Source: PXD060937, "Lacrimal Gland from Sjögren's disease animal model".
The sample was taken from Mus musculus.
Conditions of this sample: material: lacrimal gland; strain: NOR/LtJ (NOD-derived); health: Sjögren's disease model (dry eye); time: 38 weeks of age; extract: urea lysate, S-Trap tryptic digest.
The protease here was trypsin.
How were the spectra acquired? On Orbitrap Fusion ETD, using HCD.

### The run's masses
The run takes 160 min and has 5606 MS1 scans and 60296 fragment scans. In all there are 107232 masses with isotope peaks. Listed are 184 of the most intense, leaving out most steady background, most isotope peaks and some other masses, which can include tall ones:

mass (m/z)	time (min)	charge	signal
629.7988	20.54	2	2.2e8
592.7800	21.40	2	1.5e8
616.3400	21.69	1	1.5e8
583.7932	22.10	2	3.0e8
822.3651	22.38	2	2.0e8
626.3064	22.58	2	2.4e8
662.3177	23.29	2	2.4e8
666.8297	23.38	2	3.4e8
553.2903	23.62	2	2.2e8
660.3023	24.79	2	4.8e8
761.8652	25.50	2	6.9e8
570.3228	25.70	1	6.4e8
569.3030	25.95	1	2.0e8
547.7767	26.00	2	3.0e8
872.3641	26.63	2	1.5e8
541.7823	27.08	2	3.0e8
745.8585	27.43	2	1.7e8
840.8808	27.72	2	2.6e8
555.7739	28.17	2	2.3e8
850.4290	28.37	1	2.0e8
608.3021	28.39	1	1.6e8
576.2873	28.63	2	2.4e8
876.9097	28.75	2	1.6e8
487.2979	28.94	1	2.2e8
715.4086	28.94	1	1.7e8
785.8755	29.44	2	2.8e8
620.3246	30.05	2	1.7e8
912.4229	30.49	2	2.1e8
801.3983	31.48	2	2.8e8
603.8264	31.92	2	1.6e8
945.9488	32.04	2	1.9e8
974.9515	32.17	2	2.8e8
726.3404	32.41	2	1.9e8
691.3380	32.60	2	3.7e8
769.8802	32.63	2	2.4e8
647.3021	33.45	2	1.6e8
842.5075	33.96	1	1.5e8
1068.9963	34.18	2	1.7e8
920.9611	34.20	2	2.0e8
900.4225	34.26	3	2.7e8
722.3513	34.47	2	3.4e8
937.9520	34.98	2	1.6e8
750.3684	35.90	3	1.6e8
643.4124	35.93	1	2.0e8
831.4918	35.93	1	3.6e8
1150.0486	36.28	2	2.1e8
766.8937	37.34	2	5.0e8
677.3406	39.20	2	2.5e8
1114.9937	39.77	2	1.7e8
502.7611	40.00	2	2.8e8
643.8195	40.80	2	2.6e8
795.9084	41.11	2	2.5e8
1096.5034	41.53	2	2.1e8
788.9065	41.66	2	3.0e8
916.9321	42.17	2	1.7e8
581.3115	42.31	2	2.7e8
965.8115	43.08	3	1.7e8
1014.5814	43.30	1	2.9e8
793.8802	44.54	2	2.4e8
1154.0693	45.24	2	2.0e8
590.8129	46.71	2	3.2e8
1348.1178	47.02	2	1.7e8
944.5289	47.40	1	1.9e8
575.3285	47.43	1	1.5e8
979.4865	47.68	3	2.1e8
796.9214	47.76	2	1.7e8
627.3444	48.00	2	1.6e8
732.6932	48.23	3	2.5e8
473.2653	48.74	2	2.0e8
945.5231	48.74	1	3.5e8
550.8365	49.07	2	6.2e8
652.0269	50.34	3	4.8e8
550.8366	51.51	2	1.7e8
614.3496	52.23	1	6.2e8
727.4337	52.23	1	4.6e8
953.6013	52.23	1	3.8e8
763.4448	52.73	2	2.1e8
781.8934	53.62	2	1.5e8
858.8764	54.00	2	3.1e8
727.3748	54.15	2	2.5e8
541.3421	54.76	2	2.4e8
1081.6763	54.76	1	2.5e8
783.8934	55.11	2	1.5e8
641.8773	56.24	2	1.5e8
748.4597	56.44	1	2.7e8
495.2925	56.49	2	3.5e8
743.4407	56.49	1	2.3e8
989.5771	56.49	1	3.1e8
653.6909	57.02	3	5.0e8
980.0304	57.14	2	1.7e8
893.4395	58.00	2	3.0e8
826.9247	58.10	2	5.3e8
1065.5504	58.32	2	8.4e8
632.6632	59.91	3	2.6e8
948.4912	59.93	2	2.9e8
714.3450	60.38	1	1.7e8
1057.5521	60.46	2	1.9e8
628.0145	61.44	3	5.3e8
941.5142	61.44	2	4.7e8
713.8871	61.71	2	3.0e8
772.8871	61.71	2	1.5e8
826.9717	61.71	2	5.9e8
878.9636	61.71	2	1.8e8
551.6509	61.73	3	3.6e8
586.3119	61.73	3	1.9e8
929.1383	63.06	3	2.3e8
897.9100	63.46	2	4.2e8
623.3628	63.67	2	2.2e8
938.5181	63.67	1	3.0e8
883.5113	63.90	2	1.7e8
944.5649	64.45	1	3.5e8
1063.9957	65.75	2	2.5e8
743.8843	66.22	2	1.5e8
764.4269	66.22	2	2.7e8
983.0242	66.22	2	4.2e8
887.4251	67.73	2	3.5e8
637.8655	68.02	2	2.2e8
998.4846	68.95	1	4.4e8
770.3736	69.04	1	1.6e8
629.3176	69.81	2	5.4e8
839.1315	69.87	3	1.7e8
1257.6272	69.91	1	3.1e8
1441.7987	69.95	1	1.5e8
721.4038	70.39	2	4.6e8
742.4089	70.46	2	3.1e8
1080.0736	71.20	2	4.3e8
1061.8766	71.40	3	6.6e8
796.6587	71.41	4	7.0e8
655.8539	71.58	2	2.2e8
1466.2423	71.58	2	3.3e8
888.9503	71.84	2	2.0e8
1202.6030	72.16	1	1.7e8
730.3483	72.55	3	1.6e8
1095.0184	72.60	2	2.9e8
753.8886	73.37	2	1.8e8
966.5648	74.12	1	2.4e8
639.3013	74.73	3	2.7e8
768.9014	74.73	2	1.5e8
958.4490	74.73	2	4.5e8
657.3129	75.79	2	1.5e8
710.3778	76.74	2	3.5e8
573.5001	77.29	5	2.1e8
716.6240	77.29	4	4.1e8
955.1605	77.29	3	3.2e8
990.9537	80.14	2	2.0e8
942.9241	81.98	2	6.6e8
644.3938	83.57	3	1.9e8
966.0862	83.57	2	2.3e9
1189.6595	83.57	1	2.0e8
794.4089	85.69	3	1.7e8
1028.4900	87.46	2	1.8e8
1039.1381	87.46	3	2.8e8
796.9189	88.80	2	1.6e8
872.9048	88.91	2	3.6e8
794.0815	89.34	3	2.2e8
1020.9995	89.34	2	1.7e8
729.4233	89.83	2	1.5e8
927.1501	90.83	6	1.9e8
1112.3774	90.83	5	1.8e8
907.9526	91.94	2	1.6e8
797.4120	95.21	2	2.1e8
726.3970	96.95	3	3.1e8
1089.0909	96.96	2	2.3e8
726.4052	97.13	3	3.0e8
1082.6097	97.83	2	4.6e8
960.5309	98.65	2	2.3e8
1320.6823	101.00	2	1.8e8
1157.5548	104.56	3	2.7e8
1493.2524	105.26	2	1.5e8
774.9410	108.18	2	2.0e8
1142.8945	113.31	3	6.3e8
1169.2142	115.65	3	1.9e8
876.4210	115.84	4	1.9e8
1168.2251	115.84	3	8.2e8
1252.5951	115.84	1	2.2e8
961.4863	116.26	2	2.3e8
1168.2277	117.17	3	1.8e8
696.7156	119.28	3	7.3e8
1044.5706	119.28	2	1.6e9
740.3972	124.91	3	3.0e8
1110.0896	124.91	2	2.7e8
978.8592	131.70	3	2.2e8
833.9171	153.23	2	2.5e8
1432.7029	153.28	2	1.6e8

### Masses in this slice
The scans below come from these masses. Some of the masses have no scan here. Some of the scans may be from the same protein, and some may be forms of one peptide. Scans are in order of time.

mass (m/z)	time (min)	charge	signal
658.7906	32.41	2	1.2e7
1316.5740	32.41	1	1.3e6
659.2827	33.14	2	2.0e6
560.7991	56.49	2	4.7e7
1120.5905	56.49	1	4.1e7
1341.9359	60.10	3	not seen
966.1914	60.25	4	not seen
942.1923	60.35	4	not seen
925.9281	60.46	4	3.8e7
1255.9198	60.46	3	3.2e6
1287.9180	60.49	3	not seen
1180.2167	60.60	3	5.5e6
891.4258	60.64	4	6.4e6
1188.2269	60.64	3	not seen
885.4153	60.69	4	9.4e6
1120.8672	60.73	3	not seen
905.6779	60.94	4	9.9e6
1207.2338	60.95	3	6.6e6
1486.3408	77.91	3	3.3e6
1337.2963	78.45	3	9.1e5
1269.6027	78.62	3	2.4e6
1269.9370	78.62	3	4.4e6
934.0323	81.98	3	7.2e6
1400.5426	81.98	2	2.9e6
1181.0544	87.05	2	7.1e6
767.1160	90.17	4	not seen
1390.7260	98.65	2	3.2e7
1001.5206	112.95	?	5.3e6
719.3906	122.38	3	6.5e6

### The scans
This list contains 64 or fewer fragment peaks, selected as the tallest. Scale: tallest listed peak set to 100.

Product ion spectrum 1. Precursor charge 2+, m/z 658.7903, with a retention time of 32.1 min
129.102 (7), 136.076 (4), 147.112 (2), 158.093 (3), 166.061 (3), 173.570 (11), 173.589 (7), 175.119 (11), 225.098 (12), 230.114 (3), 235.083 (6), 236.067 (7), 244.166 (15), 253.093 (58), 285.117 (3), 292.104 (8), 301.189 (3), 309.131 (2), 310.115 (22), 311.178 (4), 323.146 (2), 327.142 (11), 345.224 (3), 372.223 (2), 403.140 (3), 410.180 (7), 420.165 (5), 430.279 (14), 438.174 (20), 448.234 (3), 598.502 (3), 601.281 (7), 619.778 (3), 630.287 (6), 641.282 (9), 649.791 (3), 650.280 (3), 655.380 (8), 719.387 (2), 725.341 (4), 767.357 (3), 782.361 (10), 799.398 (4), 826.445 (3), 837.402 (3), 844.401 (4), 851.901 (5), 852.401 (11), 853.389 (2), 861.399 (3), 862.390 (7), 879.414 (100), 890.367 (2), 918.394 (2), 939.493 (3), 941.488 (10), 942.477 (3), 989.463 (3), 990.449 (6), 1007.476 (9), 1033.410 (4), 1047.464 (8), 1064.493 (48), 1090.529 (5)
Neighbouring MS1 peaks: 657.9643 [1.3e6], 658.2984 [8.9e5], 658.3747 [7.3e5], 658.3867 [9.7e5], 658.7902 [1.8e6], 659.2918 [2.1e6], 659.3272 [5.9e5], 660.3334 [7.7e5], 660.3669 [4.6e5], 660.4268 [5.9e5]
Matches:
- DHGQPGYNSWR - high
Fragment matches: Y immonium at 136.08, y1-NH3 at 158.09, y1 at 175.12, a2 at 225.10, b2-H2O at 235.08, b2 at 253.09, b3-H2O at 292.10, b3 at 310.12, internal HGQ at 323.15, a4 at 410.18, b4-H2O at 420.17, b4 at 438.17, y3 at 448.23, y10^2 at 601.28, parent-H2O^2 at 649.79, parent-NH3^2 at 650.28, y5 at 725.34, y6 at 782.36, y7-H2O at 861.40, y7-NH3 at 862.39, y7 at 879.41, y8-H2O at 989.46, y8-NH3 at 990.45, y8 at 1007.48, y9-NH3 at 1047.46, y9 at 1064.49

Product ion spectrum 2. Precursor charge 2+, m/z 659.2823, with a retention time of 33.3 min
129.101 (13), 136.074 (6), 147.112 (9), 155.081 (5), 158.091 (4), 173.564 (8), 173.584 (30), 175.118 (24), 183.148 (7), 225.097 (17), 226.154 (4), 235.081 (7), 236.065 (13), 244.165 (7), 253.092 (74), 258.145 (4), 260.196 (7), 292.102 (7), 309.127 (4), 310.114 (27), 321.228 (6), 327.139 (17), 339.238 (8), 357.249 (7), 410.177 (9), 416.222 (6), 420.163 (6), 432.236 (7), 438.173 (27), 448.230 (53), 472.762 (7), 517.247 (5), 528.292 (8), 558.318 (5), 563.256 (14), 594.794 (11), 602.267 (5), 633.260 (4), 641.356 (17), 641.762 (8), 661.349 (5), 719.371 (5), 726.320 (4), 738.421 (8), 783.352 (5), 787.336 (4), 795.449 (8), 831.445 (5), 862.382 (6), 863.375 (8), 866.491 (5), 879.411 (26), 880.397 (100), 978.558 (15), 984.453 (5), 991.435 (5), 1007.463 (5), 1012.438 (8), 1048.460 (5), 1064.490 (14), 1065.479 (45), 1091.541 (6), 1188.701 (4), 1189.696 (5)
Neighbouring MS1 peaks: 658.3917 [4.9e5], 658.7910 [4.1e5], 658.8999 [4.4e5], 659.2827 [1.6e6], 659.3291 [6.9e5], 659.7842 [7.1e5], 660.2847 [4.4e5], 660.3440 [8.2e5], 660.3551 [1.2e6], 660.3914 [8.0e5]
Compared with scan 1, the neutral mass is about 0.98 Da heavier. Recurring here: scan 1's b2, b3, b4, y1 and y3. Shifted by that mass: that scan's y5 to 726.32, y6 to 783.35, y7 to 880.40, y9 to 1065.48.
Matches:
- DHGQPGYN(+0.98)SWR - high
Fragment matches: Y immonium at 136.07, internal PG at 155.08, y1-NH3 at 158.09, y1 at 175.12, a2 at 225.10, b2-H2O at 235.08, b2 at 253.09, b3-H2O at 292.10, b3 at 310.11, a4 at 410.18, b4-H2O at 420.16, b4 at 438.17, y3 at 448.23, y4 at 563.26, y5 at 726.32, y6 at 783.35, y7-H2O at 862.38, y7-NH3 at 863.38, y7 at 880.40, y8-NH3 at 991.44, y9-NH3 at 1048.46, y9 at 1065.48

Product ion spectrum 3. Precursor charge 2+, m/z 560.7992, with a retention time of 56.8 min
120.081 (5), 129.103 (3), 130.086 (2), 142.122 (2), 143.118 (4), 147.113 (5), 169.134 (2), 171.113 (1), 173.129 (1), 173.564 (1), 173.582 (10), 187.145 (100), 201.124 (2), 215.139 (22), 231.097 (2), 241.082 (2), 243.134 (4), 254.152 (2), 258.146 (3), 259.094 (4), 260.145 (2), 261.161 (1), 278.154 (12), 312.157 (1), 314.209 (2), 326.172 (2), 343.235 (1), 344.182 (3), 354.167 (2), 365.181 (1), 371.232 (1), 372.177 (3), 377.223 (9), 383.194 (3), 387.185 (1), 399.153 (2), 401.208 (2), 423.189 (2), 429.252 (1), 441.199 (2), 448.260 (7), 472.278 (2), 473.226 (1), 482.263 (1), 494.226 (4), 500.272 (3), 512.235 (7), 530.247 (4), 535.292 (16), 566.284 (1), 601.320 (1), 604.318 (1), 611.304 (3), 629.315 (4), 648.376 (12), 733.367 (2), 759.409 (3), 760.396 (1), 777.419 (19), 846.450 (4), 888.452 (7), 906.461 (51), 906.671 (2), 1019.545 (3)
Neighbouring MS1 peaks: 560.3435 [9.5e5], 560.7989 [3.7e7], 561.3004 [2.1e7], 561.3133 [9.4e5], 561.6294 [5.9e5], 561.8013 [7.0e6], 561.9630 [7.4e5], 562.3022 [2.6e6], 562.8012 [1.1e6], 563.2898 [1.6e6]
Matches:
- TLEELSAVMK - high
Fragment matches: y1-H2O at 129.10, y1-NH3 at 130.09, internal AV-CO at 143.12, y1 at 147.11, internal AV at 171.11, internal LS-CO at 173.13, a2 at 187.15, internal LS at 201.12, b2 at 215.14, internal EE-CO at 231.10, internal EE-H2O at 241.08, internal LE at 243.13, internal SAV at 258.15, internal EE at 259.09, y2-H2O at 260.15, y2 at 278.15, b3-H2O at 326.17, b3 at 344.18, internal LEE-H2O at 354.17, internal LSAV at 371.23, internal LEE at 372.18, y3 at 377.22, y4 at 448.26, b4 at 473.23, y5 at 535.29, y6 at 648.38, y7-H2O at 759.41, y7-NH3 at 760.40, y7 at 777.42, y8-H2O at 888.45, y8 at 906.46, y9 at 1019.55

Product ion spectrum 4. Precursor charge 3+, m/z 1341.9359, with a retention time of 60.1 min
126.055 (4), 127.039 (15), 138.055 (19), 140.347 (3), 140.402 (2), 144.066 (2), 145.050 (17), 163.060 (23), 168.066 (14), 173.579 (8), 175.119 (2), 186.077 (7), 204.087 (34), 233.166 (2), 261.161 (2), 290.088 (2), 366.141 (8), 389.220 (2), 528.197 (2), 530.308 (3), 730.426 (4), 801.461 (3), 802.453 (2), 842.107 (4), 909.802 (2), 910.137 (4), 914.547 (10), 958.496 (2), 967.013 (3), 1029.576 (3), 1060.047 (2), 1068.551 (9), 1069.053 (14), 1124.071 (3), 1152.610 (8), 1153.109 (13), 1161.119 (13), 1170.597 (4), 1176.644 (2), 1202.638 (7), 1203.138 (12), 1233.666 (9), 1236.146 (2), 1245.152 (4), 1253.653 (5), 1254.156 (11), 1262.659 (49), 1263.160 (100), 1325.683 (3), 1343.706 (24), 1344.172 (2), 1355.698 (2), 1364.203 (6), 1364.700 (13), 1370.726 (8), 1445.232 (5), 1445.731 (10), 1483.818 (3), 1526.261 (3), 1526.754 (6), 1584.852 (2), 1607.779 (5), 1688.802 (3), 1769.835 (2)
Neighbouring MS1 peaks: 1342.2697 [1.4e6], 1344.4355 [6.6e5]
Matches:
- LFQPN(+1702.58)HTIHGFDLASINIQR - fairly high
Fragment matches: ox HexNAc fragment at 138.06, ox HexNAc fragment at 144.07, ox HexNAc-2H2O at 168.07, y1 at 175.12, ox HexNAc-H2O at 186.08, ox HexNAc at 204.09, a2 at 233.17, b2 at 261.16, ox HexHexNAc at 366.14, b3 at 389.22, ox Hex2HexNAc at 528.20, y4 at 530.31, y6 at 730.43, y7 at 801.46, Y1^3 at 842.11, Y2^3 at 909.80, Y2^3 13C at 910.14, y8 at 914.55, y17-NH3^2 at 958.50, y17^2 at 967.01, y9 at 1029.58, Y0^2 at 1161.12, y10 at 1176.64, y11 at 1233.67, Y1^2 at 1262.66, Y1^2 13C at 1263.16, Y2^2 at 1364.20, Y2^2 13C at 1364.70, y12 at 1370.73, Y3^2 at 1445.23, Y3^2 13C at 1445.73, y13 at 1483.82, Y4^2 at 1526.26, Y4^2 13C at 1526.75, y14 at 1584.85

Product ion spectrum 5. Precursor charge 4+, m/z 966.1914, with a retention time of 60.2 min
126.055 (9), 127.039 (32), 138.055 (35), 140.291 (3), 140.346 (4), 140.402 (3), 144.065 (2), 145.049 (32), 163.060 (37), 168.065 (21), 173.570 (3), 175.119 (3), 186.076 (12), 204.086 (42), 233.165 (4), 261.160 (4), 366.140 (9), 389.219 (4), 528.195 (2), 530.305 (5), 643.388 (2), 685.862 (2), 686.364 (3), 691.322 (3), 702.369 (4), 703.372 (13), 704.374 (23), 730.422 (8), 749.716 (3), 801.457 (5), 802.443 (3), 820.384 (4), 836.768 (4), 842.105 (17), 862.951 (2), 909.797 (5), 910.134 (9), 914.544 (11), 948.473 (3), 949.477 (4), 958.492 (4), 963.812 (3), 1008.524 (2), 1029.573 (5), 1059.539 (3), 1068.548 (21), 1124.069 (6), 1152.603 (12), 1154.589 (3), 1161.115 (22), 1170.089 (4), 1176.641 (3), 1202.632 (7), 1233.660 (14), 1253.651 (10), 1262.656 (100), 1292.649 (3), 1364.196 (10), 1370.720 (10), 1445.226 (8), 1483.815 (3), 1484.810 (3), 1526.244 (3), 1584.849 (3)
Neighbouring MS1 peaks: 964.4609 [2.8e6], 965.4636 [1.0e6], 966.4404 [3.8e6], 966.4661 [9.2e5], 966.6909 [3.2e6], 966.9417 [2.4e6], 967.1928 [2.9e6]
Matches:
- LFQPN(+1540.53)HTIHGFDLASINIQR - fairly high
Fragment matches: ox HexNAc fragment at 138.06, ox HexNAc fragment at 144.07, ox HexNAc-2H2O at 168.07, y1 at 175.12, ox HexNAc-H2O at 186.08, ox HexNAc at 204.09, a2 at 233.17, b2 at 261.16, ox HexHexNAc at 366.14, b3 at 389.22, ox Hex2HexNAc at 528.20, y4 at 530.31, y5 at 643.39, y12^2 at 685.86, y12^2 13C at 686.36, y6 at 730.42, y7 at 801.46, Y1^3 at 842.11, Y2^3 at 909.80, Y2^3 13C at 910.13, y8 at 914.54, y17-NH3^2 at 958.49, Y3^3 at 963.81, y9 at 1029.57, Y0^2 at 1161.12, y10 at 1176.64, y11 at 1233.66, Y1^2 at 1262.66, b11 at 1292.65, Y2^2 at 1364.20, y12 at 1370.72, Y3^2 at 1445.23, y13 at 1483.82, y13 13C at 1484.81, Y4^2 at 1526.24, y14 at 1584.85

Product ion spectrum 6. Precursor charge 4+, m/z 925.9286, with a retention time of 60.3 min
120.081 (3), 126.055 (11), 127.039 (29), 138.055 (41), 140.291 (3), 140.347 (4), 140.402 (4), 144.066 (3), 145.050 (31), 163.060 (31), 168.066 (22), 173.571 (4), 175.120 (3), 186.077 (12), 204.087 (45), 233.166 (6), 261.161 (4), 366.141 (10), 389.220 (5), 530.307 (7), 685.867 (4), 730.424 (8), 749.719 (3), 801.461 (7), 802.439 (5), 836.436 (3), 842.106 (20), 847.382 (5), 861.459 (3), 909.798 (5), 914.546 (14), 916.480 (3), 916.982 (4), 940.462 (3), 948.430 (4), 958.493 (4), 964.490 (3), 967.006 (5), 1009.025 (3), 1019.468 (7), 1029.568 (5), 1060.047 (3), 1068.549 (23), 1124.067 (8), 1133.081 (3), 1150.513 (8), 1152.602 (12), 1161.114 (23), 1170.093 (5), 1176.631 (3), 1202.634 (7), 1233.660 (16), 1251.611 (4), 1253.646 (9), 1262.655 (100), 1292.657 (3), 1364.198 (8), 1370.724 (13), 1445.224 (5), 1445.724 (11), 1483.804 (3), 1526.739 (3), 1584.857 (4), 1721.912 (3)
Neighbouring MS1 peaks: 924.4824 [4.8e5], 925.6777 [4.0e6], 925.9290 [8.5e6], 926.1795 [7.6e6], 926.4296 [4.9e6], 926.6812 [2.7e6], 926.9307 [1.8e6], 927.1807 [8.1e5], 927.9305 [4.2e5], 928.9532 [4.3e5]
Matches:
- LFQPN(+1378.48)HTIHGFDLASINIQR via the M+1 peak - fairly high
Fragment matches: F immonium at 120.08, ox HexNAc fragment at 138.06, ox HexNAc fragment at 144.07, ox HexNAc-2H2O at 168.07, y1 at 175.12, ox HexNAc-H2O at 186.08, ox HexNAc at 204.09, a2 at 233.17, b2 at 261.16, ox HexHexNAc at 366.14, b3 at 389.22, y4 at 530.31, y12^2 at 685.87, y6 at 730.42, y7 at 801.46, Y1^3 at 842.11, y15^2 at 861.46, Y2^3 at 909.80, y8 at 914.55, y17-NH3^2 at 958.49, y17^2 at 967.01, y9 at 1029.57, Y0^2 at 1161.11, y10 at 1176.63, y11 at 1233.66, Y1^2 at 1262.66, b11 at 1292.66, Y2^2 at 1364.20, y12 at 1370.72, Y3^2 at 1445.22, Y3^2 13C at 1445.72, y13 at 1483.80, y14 at 1584.86, y15 at 1721.91

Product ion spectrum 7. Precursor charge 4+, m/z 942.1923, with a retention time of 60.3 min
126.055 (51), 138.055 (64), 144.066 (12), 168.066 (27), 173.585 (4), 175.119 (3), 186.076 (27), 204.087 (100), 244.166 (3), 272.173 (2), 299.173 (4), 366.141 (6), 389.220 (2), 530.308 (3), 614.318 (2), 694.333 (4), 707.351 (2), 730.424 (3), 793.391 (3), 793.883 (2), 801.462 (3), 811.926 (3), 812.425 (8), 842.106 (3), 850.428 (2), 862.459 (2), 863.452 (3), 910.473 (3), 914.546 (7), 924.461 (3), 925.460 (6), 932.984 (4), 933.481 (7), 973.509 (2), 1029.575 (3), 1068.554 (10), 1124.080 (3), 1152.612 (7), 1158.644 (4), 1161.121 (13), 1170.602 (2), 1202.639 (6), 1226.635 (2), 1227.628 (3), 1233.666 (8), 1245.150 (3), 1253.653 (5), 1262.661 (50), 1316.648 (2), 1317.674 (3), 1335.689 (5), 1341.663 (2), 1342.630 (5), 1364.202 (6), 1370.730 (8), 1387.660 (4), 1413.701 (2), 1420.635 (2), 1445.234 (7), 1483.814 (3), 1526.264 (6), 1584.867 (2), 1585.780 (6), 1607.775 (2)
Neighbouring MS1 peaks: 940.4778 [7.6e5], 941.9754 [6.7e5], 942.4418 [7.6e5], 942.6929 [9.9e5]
Matches:
- LFQPN(+1444.53)HTIHGFDLASINIQR - fairly high
Fragment matches: ox HexNAc fragment at 138.06, ox HexNAc fragment at 144.07, ox HexNAc-2H2O at 168.07, y1 at 175.12, ox HexNAc-H2O at 186.08, ox HexNAc at 204.09, ox HexHexNAc at 366.14, b3 at 389.22, y4 at 530.31, y6 at 730.42, y7 at 801.46, Y1^3 at 842.11, y8 at 914.55, y9 at 1029.58, y10-H2O at 1158.64, Y0^2 at 1161.12, y11 at 1233.67, Y1^2 at 1262.66, Y1+Fuc^2 at 1335.69, Y2^2 at 1364.20, y12 at 1370.73, Y3^2 at 1445.23, y13 at 1483.81, Y4^2 at 1526.26, y14 at 1584.87

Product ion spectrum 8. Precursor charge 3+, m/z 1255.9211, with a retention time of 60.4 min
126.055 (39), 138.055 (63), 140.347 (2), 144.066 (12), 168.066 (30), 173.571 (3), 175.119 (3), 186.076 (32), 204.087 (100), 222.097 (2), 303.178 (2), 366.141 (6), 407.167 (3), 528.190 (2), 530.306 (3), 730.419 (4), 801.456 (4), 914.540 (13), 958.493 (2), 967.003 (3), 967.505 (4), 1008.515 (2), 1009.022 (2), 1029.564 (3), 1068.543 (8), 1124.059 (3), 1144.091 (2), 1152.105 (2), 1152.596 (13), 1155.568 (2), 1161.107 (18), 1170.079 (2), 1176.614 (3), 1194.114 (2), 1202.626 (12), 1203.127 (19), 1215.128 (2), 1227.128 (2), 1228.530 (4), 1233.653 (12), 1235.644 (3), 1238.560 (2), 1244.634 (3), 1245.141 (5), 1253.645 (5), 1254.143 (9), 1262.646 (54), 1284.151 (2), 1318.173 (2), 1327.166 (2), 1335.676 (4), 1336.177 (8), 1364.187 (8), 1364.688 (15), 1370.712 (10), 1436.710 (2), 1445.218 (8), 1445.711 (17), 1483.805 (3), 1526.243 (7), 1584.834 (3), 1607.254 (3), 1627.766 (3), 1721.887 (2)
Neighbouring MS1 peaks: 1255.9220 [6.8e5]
Matches:
- LFQPN(+1444.53)HTIHGFDLASINIQR - fairly high
Fragment matches: ox HexNAc fragment at 138.06, ox HexNAc fragment at 144.07, ox HexNAc-2H2O at 168.07, y1 at 175.12, ox HexNAc-H2O at 186.08, ox HexNAc at 204.09, y2 at 303.18, ox HexHexNAc at 366.14, ox Hex2HexNAc at 528.19, y4 at 530.31, y6 at 730.42, y7 at 801.46, y8 at 914.54, y17-NH3^2 at 958.49, y17^2 at 967.00, y17^2 13C at 967.51, y9 at 1029.56, Y0^2 at 1161.11, y11 at 1233.65, Y1^2 at 1262.65, Y1+Fuc^2 at 1335.68, Y1+Fuc^2 13C at 1336.18, Y2^2 at 1364.19, Y2^2 13C at 1364.69, y12 at 1370.71, Y3^2 at 1445.22, Y3^2 13C at 1445.71, y13 at 1483.81, Y4^2 at 1526.24, y14 at 1584.83, Y5^2 at 1607.25, y15 at 1721.89

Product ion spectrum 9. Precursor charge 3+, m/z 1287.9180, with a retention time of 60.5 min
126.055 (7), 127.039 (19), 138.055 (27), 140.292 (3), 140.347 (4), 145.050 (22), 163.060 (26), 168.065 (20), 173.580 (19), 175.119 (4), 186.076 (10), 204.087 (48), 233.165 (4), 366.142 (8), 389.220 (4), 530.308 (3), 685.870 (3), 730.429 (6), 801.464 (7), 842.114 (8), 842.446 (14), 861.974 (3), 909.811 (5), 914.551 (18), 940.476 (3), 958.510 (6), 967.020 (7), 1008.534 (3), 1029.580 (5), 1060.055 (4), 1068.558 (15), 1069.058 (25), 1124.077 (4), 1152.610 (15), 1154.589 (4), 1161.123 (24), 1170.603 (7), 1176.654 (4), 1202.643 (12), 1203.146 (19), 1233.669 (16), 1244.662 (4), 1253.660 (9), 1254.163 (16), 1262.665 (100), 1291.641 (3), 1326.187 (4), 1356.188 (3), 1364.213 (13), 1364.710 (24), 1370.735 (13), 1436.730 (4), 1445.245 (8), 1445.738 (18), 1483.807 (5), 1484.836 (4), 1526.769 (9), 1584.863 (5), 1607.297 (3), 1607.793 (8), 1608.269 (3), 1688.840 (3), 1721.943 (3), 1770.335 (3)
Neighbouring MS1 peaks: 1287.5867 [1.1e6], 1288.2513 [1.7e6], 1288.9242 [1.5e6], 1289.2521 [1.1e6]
Matches:
- LFQPN(+1540.53)HTIHGFDLASINIQR - fairly high
Fragment matches: ox HexNAc fragment at 138.06, ox HexNAc-2H2O at 168.07, y1 at 175.12, ox HexNAc-H2O at 186.08, ox HexNAc at 204.09, a2 at 233.17, ox HexHexNAc at 366.14, b3 at 389.22, y4 at 530.31, y12^2 at 685.87, y6 at 730.43, y7 at 801.46, Y1^3 at 842.11, Y1^3 13C at 842.45, Y2^3 at 909.81, y8 at 914.55, y17-NH3^2 at 958.51, y17^2 at 967.02, y9 at 1029.58, Y0^2 at 1161.12, y10 at 1176.65, y11 at 1233.67, Y1^2 at 1262.67, Y2^2 at 1364.21, Y2^2 13C at 1364.71, y12 at 1370.74, Y3^2 at 1445.25, Y3^2 13C at 1445.74, y13 at 1483.81, y14 at 1584.86, Y5^2 at 1607.30, Y5^2 13C at 1607.79

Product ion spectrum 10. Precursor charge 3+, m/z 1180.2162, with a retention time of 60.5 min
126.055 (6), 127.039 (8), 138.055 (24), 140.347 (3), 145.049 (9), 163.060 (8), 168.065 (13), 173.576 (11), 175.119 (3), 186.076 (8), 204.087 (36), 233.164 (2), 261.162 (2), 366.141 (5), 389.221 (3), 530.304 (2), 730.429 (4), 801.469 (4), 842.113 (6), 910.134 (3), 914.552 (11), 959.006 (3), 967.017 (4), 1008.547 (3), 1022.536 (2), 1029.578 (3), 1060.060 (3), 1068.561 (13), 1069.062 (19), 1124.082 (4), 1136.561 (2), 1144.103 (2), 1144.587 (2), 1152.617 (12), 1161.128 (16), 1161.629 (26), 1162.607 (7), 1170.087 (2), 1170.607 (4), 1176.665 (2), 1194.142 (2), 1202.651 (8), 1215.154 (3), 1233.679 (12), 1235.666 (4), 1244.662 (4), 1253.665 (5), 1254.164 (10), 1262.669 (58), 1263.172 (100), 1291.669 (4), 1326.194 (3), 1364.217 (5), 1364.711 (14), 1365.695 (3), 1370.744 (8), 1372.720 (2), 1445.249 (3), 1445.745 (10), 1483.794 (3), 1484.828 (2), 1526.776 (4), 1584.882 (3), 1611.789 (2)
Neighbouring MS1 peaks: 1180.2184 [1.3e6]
Matches:
- LFQPNHTIHGFDLASINIQR carrying about 1216 Da of N-glycan of unsettled composition, taking the precursor as the M+1 isotope peak - fairly high
Fragment matches: ox HexNAc fragment at 138.06, ox HexNAc-2H2O at 168.07, y1 at 175.12, ox HexNAc-H2O at 186.08, ox HexNAc at 204.09, a2 at 233.16, b2 at 261.16, ox HexHexNAc at 366.14, b3 at 389.22, y4 at 530.30, y6 at 730.43, y7 at 801.47, Y1^3 at 842.11, y8 at 914.55, y17^2 at 967.02, y18-NH3^2 at 1022.54, y9 at 1029.58, Y0^2 at 1161.13, Y0^2 13C at 1161.63, y11 at 1233.68, Y1^2 at 1262.67, Y1^2 13C at 1263.17, Y2^2 at 1364.22, Y2^2 13C at 1364.71, y12 at 1370.74, y13 at 1483.79

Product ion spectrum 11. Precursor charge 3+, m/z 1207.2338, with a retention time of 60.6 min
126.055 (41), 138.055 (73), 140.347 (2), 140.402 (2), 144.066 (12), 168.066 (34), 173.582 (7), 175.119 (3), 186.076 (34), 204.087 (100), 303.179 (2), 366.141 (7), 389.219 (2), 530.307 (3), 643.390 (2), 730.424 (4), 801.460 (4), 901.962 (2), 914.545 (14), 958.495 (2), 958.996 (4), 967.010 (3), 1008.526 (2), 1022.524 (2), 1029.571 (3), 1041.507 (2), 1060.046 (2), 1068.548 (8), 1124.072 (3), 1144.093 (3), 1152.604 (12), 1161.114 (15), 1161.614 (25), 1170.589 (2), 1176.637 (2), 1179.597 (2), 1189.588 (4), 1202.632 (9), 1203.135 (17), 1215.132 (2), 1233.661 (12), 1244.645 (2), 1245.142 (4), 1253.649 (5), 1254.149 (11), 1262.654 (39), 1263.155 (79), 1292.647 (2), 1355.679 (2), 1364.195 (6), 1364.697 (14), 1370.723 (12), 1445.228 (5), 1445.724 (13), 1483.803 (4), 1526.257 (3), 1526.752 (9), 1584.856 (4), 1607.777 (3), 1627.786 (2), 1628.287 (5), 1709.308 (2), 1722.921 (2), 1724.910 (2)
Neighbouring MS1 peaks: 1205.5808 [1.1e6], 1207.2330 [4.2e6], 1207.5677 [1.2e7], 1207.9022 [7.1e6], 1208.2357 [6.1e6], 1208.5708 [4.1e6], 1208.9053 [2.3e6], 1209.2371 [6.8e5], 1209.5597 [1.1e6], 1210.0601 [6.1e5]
Matches:
- LFQPN(+1298.48)HTIHGFDLASINIQR - fairly high
Fragment matches: ox HexNAc fragment at 138.06, ox HexNAc fragment at 144.07, ox HexNAc-2H2O at 168.07, y1 at 175.12, ox HexNAc-H2O at 186.08, ox HexNAc at 204.09, y2 at 303.18, ox HexHexNAc at 366.14, b3 at 389.22, y4 at 530.31, y5 at 643.39, y6 at 730.42, y7 at 801.46, y8 at 914.55, y17-NH3^2 at 958.50, y17-NH3^2 13C at 959.00, y17^2 at 967.01, y18-NH3^2 at 1022.52, y9 at 1029.57, Y0^2 at 1161.11, Y0^2 13C at 1161.61, y10 at 1176.64, y11 at 1233.66, Y1^2 at 1262.65, Y1^2 13C at 1263.16, b11 at 1292.65, Y2^2 at 1364.20, Y2^2 13C at 1364.70, y12 at 1370.72, Y3^2 at 1445.23, Y3^2 13C at 1445.72, y13 at 1483.80, Y4^2 at 1526.26, Y4^2 13C at 1526.75, y14 at 1584.86

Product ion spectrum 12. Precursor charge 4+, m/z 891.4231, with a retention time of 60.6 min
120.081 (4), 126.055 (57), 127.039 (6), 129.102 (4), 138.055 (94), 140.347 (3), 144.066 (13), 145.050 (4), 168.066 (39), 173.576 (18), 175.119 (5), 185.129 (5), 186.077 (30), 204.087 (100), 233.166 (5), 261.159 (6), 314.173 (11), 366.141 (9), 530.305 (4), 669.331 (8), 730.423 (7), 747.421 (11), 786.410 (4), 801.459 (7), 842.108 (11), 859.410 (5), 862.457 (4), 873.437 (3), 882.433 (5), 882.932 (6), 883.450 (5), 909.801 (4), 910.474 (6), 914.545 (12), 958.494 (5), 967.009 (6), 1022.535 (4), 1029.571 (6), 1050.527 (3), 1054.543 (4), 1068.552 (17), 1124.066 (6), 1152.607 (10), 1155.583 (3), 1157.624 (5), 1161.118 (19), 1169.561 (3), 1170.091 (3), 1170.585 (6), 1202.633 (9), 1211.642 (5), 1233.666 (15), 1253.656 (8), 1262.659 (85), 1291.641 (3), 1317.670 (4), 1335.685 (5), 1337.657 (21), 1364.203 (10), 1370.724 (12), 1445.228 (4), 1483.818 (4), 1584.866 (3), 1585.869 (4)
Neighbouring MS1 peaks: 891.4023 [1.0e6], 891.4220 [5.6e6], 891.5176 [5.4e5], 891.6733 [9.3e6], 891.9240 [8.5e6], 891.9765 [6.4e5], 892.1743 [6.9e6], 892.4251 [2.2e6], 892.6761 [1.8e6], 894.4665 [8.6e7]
Matches:
- LFQPN(+1241.45)HTIHGFDLASINIQR - fairly high
Fragment matches: F immonium at 120.08, ox HexNAc fragment at 138.06, ox HexNAc fragment at 144.07, ox HexNAc-2H2O at 168.07, y1 at 175.12, internal LA at 185.13, ox HexNAc-H2O at 186.08, ox HexNAc at 204.09, a2 at 233.17, b2 at 261.16, ox HexHexNAc at 366.14, y4 at 530.31, y6 at 730.42, y7 at 801.46, Y1^3 at 842.11, Y2^3 at 909.80, y8 at 914.55, y17-NH3^2 at 958.49, y17^2 at 967.01, y18-NH3^2 at 1022.54, y9 at 1029.57, Y0^2 at 1161.12, y11 at 1233.67, Y1^2 at 1262.66, Y1+Fuc^2 at 1335.69, Y2^2 at 1364.20, y12 at 1370.72, Y3^2 at 1445.23, y13 at 1483.82, y14 at 1584.87, y14 13C at 1585.87

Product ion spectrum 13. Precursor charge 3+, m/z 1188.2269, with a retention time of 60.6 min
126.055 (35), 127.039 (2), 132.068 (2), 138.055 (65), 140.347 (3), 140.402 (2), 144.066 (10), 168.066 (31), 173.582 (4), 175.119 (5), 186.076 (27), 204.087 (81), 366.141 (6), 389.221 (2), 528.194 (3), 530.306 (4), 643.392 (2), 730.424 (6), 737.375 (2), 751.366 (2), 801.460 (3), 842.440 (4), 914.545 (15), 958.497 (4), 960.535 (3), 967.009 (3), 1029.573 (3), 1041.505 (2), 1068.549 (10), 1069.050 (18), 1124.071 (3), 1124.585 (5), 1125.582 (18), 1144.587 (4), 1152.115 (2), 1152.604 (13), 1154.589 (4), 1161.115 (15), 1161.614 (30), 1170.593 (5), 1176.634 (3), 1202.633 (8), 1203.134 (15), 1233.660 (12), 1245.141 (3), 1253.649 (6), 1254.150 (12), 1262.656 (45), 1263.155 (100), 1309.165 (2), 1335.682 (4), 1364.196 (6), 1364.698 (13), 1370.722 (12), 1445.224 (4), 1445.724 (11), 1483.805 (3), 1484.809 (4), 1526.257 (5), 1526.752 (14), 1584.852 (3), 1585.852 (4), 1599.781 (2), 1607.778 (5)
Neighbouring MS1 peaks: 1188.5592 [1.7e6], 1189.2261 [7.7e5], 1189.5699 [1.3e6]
Matches:
- LFQPN(+1241.45)HTIHGFDLASINIQR - fairly high
Fragment matches: ox HexNAc fragment at 138.06, ox HexNAc fragment at 144.07, ox HexNAc-2H2O at 168.07, y1 at 175.12, ox HexNAc-H2O at 186.08, ox HexNAc at 204.09, ox HexHexNAc at 366.14, b3 at 389.22, ox Hex2HexNAc at 528.19, y4 at 530.31, y5 at 643.39, y6 at 730.42, b6 at 737.38, y7 at 801.46, y8 at 914.55, y17-NH3^2 at 958.50, y17^2 at 967.01, y9 at 1029.57, Y0^2 at 1161.12, Y0^2 13C at 1161.61, y10 at 1176.63, y11 at 1233.66, Y1^2 at 1262.66, Y1^2 13C at 1263.16, Y1+Fuc^2 at 1335.68, Y2^2 at 1364.20, Y2^2 13C at 1364.70, y12 at 1370.72, Y3^2 at 1445.22, Y3^2 13C at 1445.72, y13 at 1483.81, y13 13C at 1484.81, Y4^2 at 1526.26, Y4^2 13C at 1526.75, y14 at 1584.85, y14 13C at 1585.85

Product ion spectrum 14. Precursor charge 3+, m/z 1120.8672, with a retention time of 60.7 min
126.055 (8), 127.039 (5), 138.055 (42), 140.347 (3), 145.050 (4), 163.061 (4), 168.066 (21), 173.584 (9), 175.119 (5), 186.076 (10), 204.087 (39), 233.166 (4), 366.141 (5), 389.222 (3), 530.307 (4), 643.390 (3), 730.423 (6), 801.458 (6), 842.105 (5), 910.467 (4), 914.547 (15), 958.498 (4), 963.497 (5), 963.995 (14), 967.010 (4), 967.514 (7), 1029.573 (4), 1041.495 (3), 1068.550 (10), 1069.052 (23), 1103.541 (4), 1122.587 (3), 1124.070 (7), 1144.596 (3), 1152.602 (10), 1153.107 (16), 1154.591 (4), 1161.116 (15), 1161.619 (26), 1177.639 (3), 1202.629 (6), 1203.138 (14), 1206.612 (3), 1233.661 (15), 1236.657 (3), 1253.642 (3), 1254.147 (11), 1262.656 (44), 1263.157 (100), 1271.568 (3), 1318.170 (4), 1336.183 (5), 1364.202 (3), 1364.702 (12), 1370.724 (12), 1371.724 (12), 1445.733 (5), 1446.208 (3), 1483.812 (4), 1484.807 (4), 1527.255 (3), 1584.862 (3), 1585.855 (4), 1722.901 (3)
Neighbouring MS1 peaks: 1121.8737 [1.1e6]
Matches:
- LFQPN(+1038.38)HTIHGFDLASINIQR via the M+1 peak - fairly high
Fragment matches: ox HexNAc fragment at 138.06, ox HexNAc-2H2O at 168.07, y1 at 175.12, ox HexNAc-H2O at 186.08, ox HexNAc at 204.09, a2 at 233.17, ox HexHexNAc at 366.14, b3 at 389.22, y4 at 530.31, y5 at 643.39, y6 at 730.42, y7 at 801.46, Y1^3 at 842.11, y8 at 914.55, y17-NH3^2 at 958.50, y17^2 at 967.01, y17^2 13C at 967.51, y9 at 1029.57, Y0^2 at 1161.12, Y0^2 13C at 1161.62, y11 at 1233.66, Y1^2 at 1262.66, Y1^2 13C at 1263.16, Y2^2 at 1364.20, Y2^2 13C at 1364.70, y12 at 1370.72, y12 13C at 1371.72, y13 at 1483.81, y13 13C at 1484.81, y14 at 1584.86, y14 13C at 1585.86

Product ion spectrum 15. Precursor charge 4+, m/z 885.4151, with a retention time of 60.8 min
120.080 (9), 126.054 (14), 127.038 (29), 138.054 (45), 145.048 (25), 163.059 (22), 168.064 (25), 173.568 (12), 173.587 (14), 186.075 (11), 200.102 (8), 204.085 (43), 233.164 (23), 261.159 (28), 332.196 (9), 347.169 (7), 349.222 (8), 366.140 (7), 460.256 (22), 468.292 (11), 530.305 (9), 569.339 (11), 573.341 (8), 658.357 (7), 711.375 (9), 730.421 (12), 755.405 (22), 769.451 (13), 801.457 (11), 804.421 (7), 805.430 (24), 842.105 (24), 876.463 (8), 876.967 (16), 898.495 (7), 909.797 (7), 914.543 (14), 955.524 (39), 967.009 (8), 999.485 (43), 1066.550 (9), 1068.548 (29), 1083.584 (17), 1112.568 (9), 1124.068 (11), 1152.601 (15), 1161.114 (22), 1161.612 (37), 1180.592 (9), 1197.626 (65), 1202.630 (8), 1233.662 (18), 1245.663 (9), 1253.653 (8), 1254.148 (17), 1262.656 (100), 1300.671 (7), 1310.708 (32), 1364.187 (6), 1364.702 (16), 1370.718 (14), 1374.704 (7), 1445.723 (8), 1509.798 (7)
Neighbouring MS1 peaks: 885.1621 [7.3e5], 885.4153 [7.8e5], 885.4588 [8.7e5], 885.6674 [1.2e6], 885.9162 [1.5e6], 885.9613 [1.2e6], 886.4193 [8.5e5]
Matches:
- LFQPN(+1216.42)HTIHGFDLASINIQR via the M+1 peak - fairly high
Fragment matches: F immonium at 120.08, ox HexNAc fragment at 138.05, ox HexNAc-2H2O at 168.06, ox HexNAc-H2O at 186.08, ox HexNAc at 204.09, a2 at 233.16, b2 at 261.16, ox HexHexNAc at 366.14, y4 at 530.31, y6 at 730.42, y7 at 801.46, Y1^3 at 842.11, Y2^3 at 909.80, y8 at 914.54, y17^2 at 967.01, Y0^2 at 1161.11, Y0^2 13C at 1161.61, y11 at 1233.66, Y1^2 at 1262.66, Y2^2 at 1364.19, y12 at 1370.72

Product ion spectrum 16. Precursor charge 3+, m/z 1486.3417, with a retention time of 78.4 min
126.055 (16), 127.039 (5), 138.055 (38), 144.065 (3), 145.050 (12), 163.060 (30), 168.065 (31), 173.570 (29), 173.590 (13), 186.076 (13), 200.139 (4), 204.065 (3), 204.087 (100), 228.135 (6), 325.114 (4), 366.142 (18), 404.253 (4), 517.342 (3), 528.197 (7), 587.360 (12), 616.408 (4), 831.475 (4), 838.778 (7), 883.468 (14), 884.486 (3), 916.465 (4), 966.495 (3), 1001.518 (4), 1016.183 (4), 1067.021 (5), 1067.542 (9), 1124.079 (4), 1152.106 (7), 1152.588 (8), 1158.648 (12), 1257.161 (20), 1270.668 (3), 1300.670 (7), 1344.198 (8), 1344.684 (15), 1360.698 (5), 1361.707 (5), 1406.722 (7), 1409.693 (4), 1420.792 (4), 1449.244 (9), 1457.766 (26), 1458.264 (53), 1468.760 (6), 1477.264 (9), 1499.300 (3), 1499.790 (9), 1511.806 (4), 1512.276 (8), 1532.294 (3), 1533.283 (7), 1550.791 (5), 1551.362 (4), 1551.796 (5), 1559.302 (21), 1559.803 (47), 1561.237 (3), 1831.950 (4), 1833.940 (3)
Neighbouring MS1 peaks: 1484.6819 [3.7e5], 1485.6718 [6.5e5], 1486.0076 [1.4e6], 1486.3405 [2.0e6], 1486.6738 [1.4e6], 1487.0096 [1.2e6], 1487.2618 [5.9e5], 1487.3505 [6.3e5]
Matches:
- N(+1540.53)LSSPLGLMAVNEEVSDNGRPFPPFVK via the M+2 peak - fairly high
Fragment matches: ox HexNAc fragment at 138.06, ox HexNAc fragment at 144.07, ox HexNAc-2H2O at 168.07, ox HexNAc-H2O at 186.08, a2 at 200.14, ox HexNAc at 204.09, b2 at 228.14, ox HexHexNAc at 366.14, ox Hex2HexNAc at 528.20, y5 at 587.36, y7 at 831.48, y16^2 at 916.47, y18^2 at 1001.52, y19^2 at 1067.02, y10 at 1158.65, y23^2 at 1257.16, y24^2 at 1300.67, y25^2 at 1344.20, y12 at 1360.70, y12 13C at 1361.71, Y0^2 at 1457.77, Y0^2 13C at 1458.26, Y1^2 at 1559.30, Y1^2 13C at 1559.80

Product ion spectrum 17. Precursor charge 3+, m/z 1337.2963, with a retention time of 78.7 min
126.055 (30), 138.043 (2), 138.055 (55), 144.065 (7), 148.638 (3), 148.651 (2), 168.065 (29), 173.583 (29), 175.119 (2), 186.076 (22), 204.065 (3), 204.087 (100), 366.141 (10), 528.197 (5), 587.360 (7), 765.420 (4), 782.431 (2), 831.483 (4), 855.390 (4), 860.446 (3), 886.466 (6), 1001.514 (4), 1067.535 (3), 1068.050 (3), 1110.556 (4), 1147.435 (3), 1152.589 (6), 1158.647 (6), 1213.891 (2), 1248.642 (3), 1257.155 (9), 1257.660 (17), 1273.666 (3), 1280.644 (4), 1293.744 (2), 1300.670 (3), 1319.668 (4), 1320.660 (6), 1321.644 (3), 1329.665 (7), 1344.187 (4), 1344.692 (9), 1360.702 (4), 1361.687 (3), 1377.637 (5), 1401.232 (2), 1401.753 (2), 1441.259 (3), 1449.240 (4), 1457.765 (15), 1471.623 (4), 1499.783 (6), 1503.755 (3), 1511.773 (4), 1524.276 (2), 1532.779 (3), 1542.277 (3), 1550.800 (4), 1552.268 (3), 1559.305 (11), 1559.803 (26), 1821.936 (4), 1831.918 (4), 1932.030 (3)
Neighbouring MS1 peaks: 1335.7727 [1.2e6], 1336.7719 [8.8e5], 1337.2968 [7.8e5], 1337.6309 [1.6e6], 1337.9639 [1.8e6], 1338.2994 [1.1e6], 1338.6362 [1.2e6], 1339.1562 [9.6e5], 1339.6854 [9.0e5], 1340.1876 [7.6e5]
Matches:
- N(+1095.40)LSSPLGLMAVNEEVSDNGRPFPPFVK - fairly high
Fragment matches: ox HexNAc fragment at 138.06, ox HexNAc fragment at 144.07, ox HexNAc-2H2O at 168.07, ox HexNAc-H2O at 186.08, ox HexNAc at 204.09, ox HexHexNAc at 366.14, ox Hex2HexNAc at 528.20, y5 at 587.36, b8-NH3 at 765.42, y7 at 831.48, y18^2 at 1001.51, y10 at 1158.65, y23-NH3^2 at 1248.64, y23^2 at 1257.16, y23^2 13C at 1257.66, y11 at 1273.67, y24^2 at 1300.67, y25^2 at 1344.19, y25^2 13C at 1344.69, y12 at 1360.70, Y0^2 at 1457.77, Y1^2 at 1559.31, Y1^2 13C at 1559.80, y16 at 1831.92

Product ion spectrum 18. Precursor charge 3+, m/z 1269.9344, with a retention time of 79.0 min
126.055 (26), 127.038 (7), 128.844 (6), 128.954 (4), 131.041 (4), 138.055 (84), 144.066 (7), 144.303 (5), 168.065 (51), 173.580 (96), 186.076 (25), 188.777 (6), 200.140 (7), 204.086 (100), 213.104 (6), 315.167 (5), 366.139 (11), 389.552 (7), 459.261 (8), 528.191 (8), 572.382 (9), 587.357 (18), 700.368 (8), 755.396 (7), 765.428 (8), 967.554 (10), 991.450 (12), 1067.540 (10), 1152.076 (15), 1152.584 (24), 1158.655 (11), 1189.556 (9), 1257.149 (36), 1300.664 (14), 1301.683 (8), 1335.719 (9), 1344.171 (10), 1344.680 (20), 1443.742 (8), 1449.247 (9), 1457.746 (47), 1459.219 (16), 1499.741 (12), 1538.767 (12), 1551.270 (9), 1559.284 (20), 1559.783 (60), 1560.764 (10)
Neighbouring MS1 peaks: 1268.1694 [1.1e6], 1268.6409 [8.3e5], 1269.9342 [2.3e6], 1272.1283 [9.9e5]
Matches:
- N(+892.32)LSSPLGLMAVNEEVSDNGRPFPPFVK via the M+1 peak - fairly high
Fragment matches: ox HexNAc fragment at 138.06, ox HexNAc fragment at 144.07, ox HexNAc-2H2O at 168.07, ox HexNAc-H2O at 186.08, a2 at 200.14, ox HexNAc at 204.09, b3 at 315.17, ox HexHexNAc at 366.14, ox Hex2HexNAc at 528.19, y5 at 587.36, y21^2 at 1152.08, y21^2 13C at 1152.58, y10 at 1158.66, y23^2 at 1257.15, y24^2 at 1300.66, y25^2 at 1344.17, y25^2 13C at 1344.68, Y0^2 at 1457.75, Y1^2 at 1559.28, Y1^2 13C at 1559.78

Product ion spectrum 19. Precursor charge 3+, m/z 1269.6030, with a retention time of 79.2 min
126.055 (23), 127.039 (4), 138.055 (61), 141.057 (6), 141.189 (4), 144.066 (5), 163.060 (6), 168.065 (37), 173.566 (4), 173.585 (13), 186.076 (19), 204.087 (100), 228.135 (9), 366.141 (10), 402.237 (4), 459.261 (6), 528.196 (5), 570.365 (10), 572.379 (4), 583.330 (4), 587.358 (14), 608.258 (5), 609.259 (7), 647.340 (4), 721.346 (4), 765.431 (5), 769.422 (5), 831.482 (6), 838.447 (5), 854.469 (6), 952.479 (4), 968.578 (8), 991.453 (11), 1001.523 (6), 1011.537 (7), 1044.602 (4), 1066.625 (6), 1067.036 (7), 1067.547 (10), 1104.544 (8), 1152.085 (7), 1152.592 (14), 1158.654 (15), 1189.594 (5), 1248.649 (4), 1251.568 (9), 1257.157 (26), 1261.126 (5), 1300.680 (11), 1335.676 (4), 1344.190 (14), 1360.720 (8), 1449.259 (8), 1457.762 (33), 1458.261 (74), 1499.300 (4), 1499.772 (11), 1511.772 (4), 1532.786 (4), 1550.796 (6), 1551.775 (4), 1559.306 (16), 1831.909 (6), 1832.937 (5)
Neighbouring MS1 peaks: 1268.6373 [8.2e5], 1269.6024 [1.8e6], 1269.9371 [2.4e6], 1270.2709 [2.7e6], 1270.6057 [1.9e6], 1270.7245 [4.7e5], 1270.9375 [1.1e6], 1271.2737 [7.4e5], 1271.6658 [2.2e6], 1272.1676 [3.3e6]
Matches:
- N(+892.32)LSSPLGLMAVNEEVSDNGRPFPPFVK - fairly high
Fragment matches: ox HexNAc fragment at 138.06, ox HexNAc fragment at 144.07, ox HexNAc-2H2O at 168.07, ox HexNAc-H2O at 186.08, ox HexNAc at 204.09, b2 at 228.14, ox HexHexNAc at 366.14, ox Hex2HexNAc at 528.20, internal PLGLMA at 583.33, y5 at 587.36, y7 at 831.48, y18^2 at 1001.52, y9 at 1044.60, y19^2 at 1067.04, y21^2 at 1152.09, y21^2 13C at 1152.59, y10 at 1158.65, y23-NH3^2 at 1248.65, y23^2 at 1257.16, y24^2 at 1300.68, y25-NH3^2 at 1335.68, y25^2 at 1344.19, y12 at 1360.72, Y0^2 at 1457.76, Y0^2 13C at 1458.26, Y1^2 at 1559.31, y16 at 1831.91

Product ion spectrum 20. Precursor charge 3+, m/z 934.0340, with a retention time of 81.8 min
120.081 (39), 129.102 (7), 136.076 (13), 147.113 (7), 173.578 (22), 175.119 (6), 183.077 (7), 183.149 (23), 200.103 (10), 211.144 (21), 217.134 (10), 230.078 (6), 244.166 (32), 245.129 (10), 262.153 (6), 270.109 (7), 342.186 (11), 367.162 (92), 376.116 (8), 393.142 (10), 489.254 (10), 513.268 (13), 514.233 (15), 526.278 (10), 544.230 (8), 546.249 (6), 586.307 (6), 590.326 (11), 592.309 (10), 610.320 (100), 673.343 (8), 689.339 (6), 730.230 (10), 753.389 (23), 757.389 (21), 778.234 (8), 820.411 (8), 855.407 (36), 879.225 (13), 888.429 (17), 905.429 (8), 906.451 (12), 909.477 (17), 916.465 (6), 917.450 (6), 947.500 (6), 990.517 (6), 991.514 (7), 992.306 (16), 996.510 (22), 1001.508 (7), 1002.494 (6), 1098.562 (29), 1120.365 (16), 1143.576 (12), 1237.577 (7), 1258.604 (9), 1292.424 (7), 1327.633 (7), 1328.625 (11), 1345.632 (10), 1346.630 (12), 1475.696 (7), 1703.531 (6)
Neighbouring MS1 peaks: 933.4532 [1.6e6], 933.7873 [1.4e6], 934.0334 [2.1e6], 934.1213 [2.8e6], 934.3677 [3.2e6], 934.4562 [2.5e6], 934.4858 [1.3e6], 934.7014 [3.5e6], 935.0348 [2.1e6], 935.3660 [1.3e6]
Matches:
- AQC(+45.99)DEHC(+45.99)IQGDNC(+45.99)FPIMFPPGDPK - high
Fragment matches: F immonium at 120.08, y1-H2O at 129.10, y1 at 147.11, b2-NH3 at 183.08, b2 at 200.10, y2 at 244.17, internal PGD at 270.11, internal PIM at 342.19, internal PPGD at 367.16, internal FPIM at 489.25, y5 at 513.27, internal PIMFP at 586.31, y6-H2O at 592.31, y6 at 610.32, b6 at 730.23, y7 at 757.39, b13^2 at 778.23, b7 at 879.23, y8 at 888.43, b8 at 992.31, y9 at 1001.51, y10 at 1098.56, b9 at 1120.37, b11 at 1292.42

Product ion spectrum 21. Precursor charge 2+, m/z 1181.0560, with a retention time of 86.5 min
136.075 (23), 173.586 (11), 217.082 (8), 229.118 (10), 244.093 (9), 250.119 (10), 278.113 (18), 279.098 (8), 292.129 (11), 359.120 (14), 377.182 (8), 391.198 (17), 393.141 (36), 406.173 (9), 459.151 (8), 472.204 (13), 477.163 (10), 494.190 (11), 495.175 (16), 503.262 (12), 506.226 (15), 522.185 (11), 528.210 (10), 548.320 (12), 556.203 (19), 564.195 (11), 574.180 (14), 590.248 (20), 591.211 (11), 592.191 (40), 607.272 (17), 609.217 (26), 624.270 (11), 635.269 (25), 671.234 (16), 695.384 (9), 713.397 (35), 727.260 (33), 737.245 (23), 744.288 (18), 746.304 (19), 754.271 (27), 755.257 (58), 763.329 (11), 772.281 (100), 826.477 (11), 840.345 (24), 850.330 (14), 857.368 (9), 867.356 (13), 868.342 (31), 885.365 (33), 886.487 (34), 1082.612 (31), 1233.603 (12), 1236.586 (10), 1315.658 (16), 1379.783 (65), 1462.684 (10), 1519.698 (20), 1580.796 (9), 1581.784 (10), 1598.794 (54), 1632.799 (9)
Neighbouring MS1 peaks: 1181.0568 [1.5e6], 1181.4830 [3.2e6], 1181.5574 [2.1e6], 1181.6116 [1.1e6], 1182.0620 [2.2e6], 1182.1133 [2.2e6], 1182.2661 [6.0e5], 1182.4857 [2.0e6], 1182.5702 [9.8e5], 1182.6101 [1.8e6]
Matches:
- LDENYQPWGSESELPLHTVF - fairly high
Fragment matches: Y immonium at 136.08, b2 at 229.12, b4 at 472.20, y4 at 503.26, a5 at 607.27, b5 at 635.27, y6-H2O at 695.38, y6 at 713.40, b6-NH3 at 746.30, b6 at 763.33, y7 at 826.48, y12 at 1315.66, y14-H2O at 1580.80, y14 at 1598.79

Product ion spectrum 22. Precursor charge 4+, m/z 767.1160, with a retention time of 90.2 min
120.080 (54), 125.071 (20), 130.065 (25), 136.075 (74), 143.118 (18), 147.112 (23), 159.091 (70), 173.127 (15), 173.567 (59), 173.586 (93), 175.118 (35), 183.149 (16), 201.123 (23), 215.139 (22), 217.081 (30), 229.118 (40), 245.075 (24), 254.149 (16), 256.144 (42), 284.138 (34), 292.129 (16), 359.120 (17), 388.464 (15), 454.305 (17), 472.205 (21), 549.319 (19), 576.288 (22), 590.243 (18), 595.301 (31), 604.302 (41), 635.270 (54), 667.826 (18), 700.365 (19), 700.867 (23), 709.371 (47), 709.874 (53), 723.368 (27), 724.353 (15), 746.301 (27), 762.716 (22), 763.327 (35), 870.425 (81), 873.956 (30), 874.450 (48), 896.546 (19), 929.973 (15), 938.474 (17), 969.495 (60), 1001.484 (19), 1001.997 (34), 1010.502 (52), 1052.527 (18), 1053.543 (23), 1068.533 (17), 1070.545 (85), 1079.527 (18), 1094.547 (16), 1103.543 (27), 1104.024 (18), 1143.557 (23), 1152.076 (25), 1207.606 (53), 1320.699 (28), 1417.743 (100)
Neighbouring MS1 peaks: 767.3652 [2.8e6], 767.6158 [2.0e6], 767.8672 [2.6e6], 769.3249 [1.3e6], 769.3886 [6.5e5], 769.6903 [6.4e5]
Against scan 21, the neutral mass is about 704.34 Da heavier. Shared peaks include scan 21's b2, b4, b5 and b6. Moved by the same mass: that scan's y4 to 1207.61 (y9 here), y6 to 1417.74 (y11 here).
Matches:
- LDENYQPWGSESELPLHTVFFNTWR - high
Fragment matches: F immonium at 120.08, Y immonium at 136.08, W immonium at 159.09, y1 at 175.12, a2 at 201.12, internal SE at 217.08, b2 at 229.12, internal DE at 245.08, internal PW-CO at 256.14, internal PW at 284.14, internal YQ at 292.13, internal DEN at 359.12, b4 at 472.21, y4 at 576.29, y9-H2O^2 at 595.30, y9^2 at 604.30, b5 at 635.27, y11-H2O^2 at 700.37, y11-NH3^2 at 700.87, y11^2 at 709.37, y11^2 13C at 709.87, y5 at 723.37, b6-NH3 at 746.30, b6 at 763.33, y6 at 870.43, y14^2 at 873.96, y14^2 13C at 874.45, y15-NH3^2 at 929.97, y15^2 at 938.47, y7 at 969.50, y17-H2O^2 at 1001.48, y17-NH3^2 at 1002.00, y17^2 at 1010.50, y8-H2O at 1052.53, y8 at 1070.55, y18-H2O^2 at 1094.55, y18^2 at 1103.54, y19-NH3^2 at 1143.56, y19^2 at 1152.08, y9 at 1207.61, y10 at 1320.70, y11 at 1417.74

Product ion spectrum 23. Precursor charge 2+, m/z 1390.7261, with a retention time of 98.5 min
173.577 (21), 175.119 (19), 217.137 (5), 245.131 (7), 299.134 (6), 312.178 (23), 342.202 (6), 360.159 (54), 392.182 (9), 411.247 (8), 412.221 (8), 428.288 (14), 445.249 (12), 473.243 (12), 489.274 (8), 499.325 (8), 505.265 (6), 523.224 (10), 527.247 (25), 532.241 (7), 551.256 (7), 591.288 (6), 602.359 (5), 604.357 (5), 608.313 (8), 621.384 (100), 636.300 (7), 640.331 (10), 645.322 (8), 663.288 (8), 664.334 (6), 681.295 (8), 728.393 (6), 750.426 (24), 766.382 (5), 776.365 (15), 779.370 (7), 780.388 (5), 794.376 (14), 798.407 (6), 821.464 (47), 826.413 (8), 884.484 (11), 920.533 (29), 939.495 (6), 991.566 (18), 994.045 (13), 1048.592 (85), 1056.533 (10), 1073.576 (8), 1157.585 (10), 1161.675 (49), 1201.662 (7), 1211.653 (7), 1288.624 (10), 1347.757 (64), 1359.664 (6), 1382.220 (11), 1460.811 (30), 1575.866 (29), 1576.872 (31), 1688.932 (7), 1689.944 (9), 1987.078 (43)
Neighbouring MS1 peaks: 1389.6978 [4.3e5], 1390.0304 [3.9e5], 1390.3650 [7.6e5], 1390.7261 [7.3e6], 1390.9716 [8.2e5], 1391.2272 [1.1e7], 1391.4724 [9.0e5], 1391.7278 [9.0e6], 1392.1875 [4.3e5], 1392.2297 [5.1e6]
Matches:
- LMDLYGTPSNIDIWLGAVAEPLVHR - high
Fragment matches: y1 at 175.12, a2 at 217.14, b2 at 245.13, internal PSN at 299.13, y2 at 312.18, internal IDI at 342.20, b3 at 360.16, internal DLY at 392.18, y3 at 411.25, internal PSNI at 412.22, a4 at 445.25, b4 at 473.24, internal MDLY at 523.22, internal PSNID at 527.25, y5-NH3 at 604.36, a5 at 608.31, y5 at 621.38, b5 at 636.30, internal PSNIDI at 640.33, y6 at 750.43, a7 at 766.38, b7-H2O at 776.37, b7 at 794.38, y7 at 821.46, y8 at 920.53, y9 at 991.57, y18^2 at 994.05, y10 at 1048.59, y11 at 1161.68, y12 at 1347.76, parent-NH3^2 at 1382.22, y14 at 1575.87, y14 13C at 1576.87, y18 at 1987.08

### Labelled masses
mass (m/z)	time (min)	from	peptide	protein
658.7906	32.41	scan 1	DHGQPGYNSWR	Lpo
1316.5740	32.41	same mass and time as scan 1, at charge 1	DHGQPGYNSWR	Lpo
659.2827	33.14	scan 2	DHGQPGYN(+0.98)SWR	Lpo
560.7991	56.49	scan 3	TLEELSAVMK	Lpo
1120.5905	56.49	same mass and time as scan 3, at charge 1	TLEELSAVMK	Lpo
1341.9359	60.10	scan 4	LFQPN(+1702.58)HTIHGFDLASINIQR	Lpo
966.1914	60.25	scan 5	LFQPN(+1540.53)HTIHGFDLASINIQR	Lpo
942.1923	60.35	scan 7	LFQPN(+1444.53)HTIHGFDLASINIQR	Lpo
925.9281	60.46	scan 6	LFQPN(+1378.48)HTIHGFDLASINIQR via the M+1 peak	Lpo
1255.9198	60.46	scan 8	LFQPN(+1444.53)HTIHGFDLASINIQR	Lpo
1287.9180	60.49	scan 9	LFQPN(+1540.53)HTIHGFDLASINIQR	Lpo
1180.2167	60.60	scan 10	LFQPNHTIHGFDLASINIQR, glycosylated (about 1216 Da of glycan, composition uncertain), taking the precursor as the M+1 isotope peak	Lpo
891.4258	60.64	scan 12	LFQPN(+1241.45)HTIHGFDLASINIQR	Lpo
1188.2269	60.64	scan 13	LFQPN(+1241.45)HTIHGFDLASINIQR	Lpo
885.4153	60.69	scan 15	LFQPN(+1216.42)HTIHGFDLASINIQR via the M+1 peak	Lpo
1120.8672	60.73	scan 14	LFQPN(+1038.38)HTIHGFDLASINIQR via the M+1 peak	Lpo
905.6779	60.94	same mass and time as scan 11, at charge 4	LFQPN(+1298.48)HTIHGFDLASINIQR	Lpo
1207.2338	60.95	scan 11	LFQPN(+1298.48)HTIHGFDLASINIQR	Lpo
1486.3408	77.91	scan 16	N(+1540.53)LSSPLGLMAVNEEVSDNGRPFPPFVK via the M+2 peak	Lpo
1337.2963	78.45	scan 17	N(+1095.40)LSSPLGLMAVNEEVSDNGRPFPPFVK	Lpo
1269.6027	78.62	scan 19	N(+892.32)LSSPLGLMAVNEEVSDNGRPFPPFVK	Lpo
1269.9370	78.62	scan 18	N(+892.32)LSSPLGLMAVNEEVSDNGRPFPPFVK via the M+1 peak	Lpo
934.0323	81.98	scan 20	AQC(+45.99)DEHC(+45.99)IQGDNC(+45.99)FPIMFPPGDPK	Lpo
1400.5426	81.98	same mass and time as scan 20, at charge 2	AQC(+45.99)DEHC(+45.99)IQGDNC(+45.99)FPIMFPPGDPK	Lpo
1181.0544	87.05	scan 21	LDENYQPWGSESELPLHTVF	Lpo
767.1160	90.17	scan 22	LDENYQPWGSESELPLHTVFFNTWR	Lpo
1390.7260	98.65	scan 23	LMDLYGTPSNIDIWLGAVAEPLVHR	Lpo
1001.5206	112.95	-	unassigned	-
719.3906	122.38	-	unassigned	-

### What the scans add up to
- Scans 1, 2, 3, 4, 5, 6, 7, 8, 9, 10, 11, 12, 13, 14, 15, 16, 17, 18, 19, 20, 21, 22 and 23: 8 peptides of Lactoperoxidase (Lpo, Q5SW46). These scans cover residues 242-265, 320-346, 476-500, 536-555, 558-568, 578-587 and 595-619 of its 710 residues.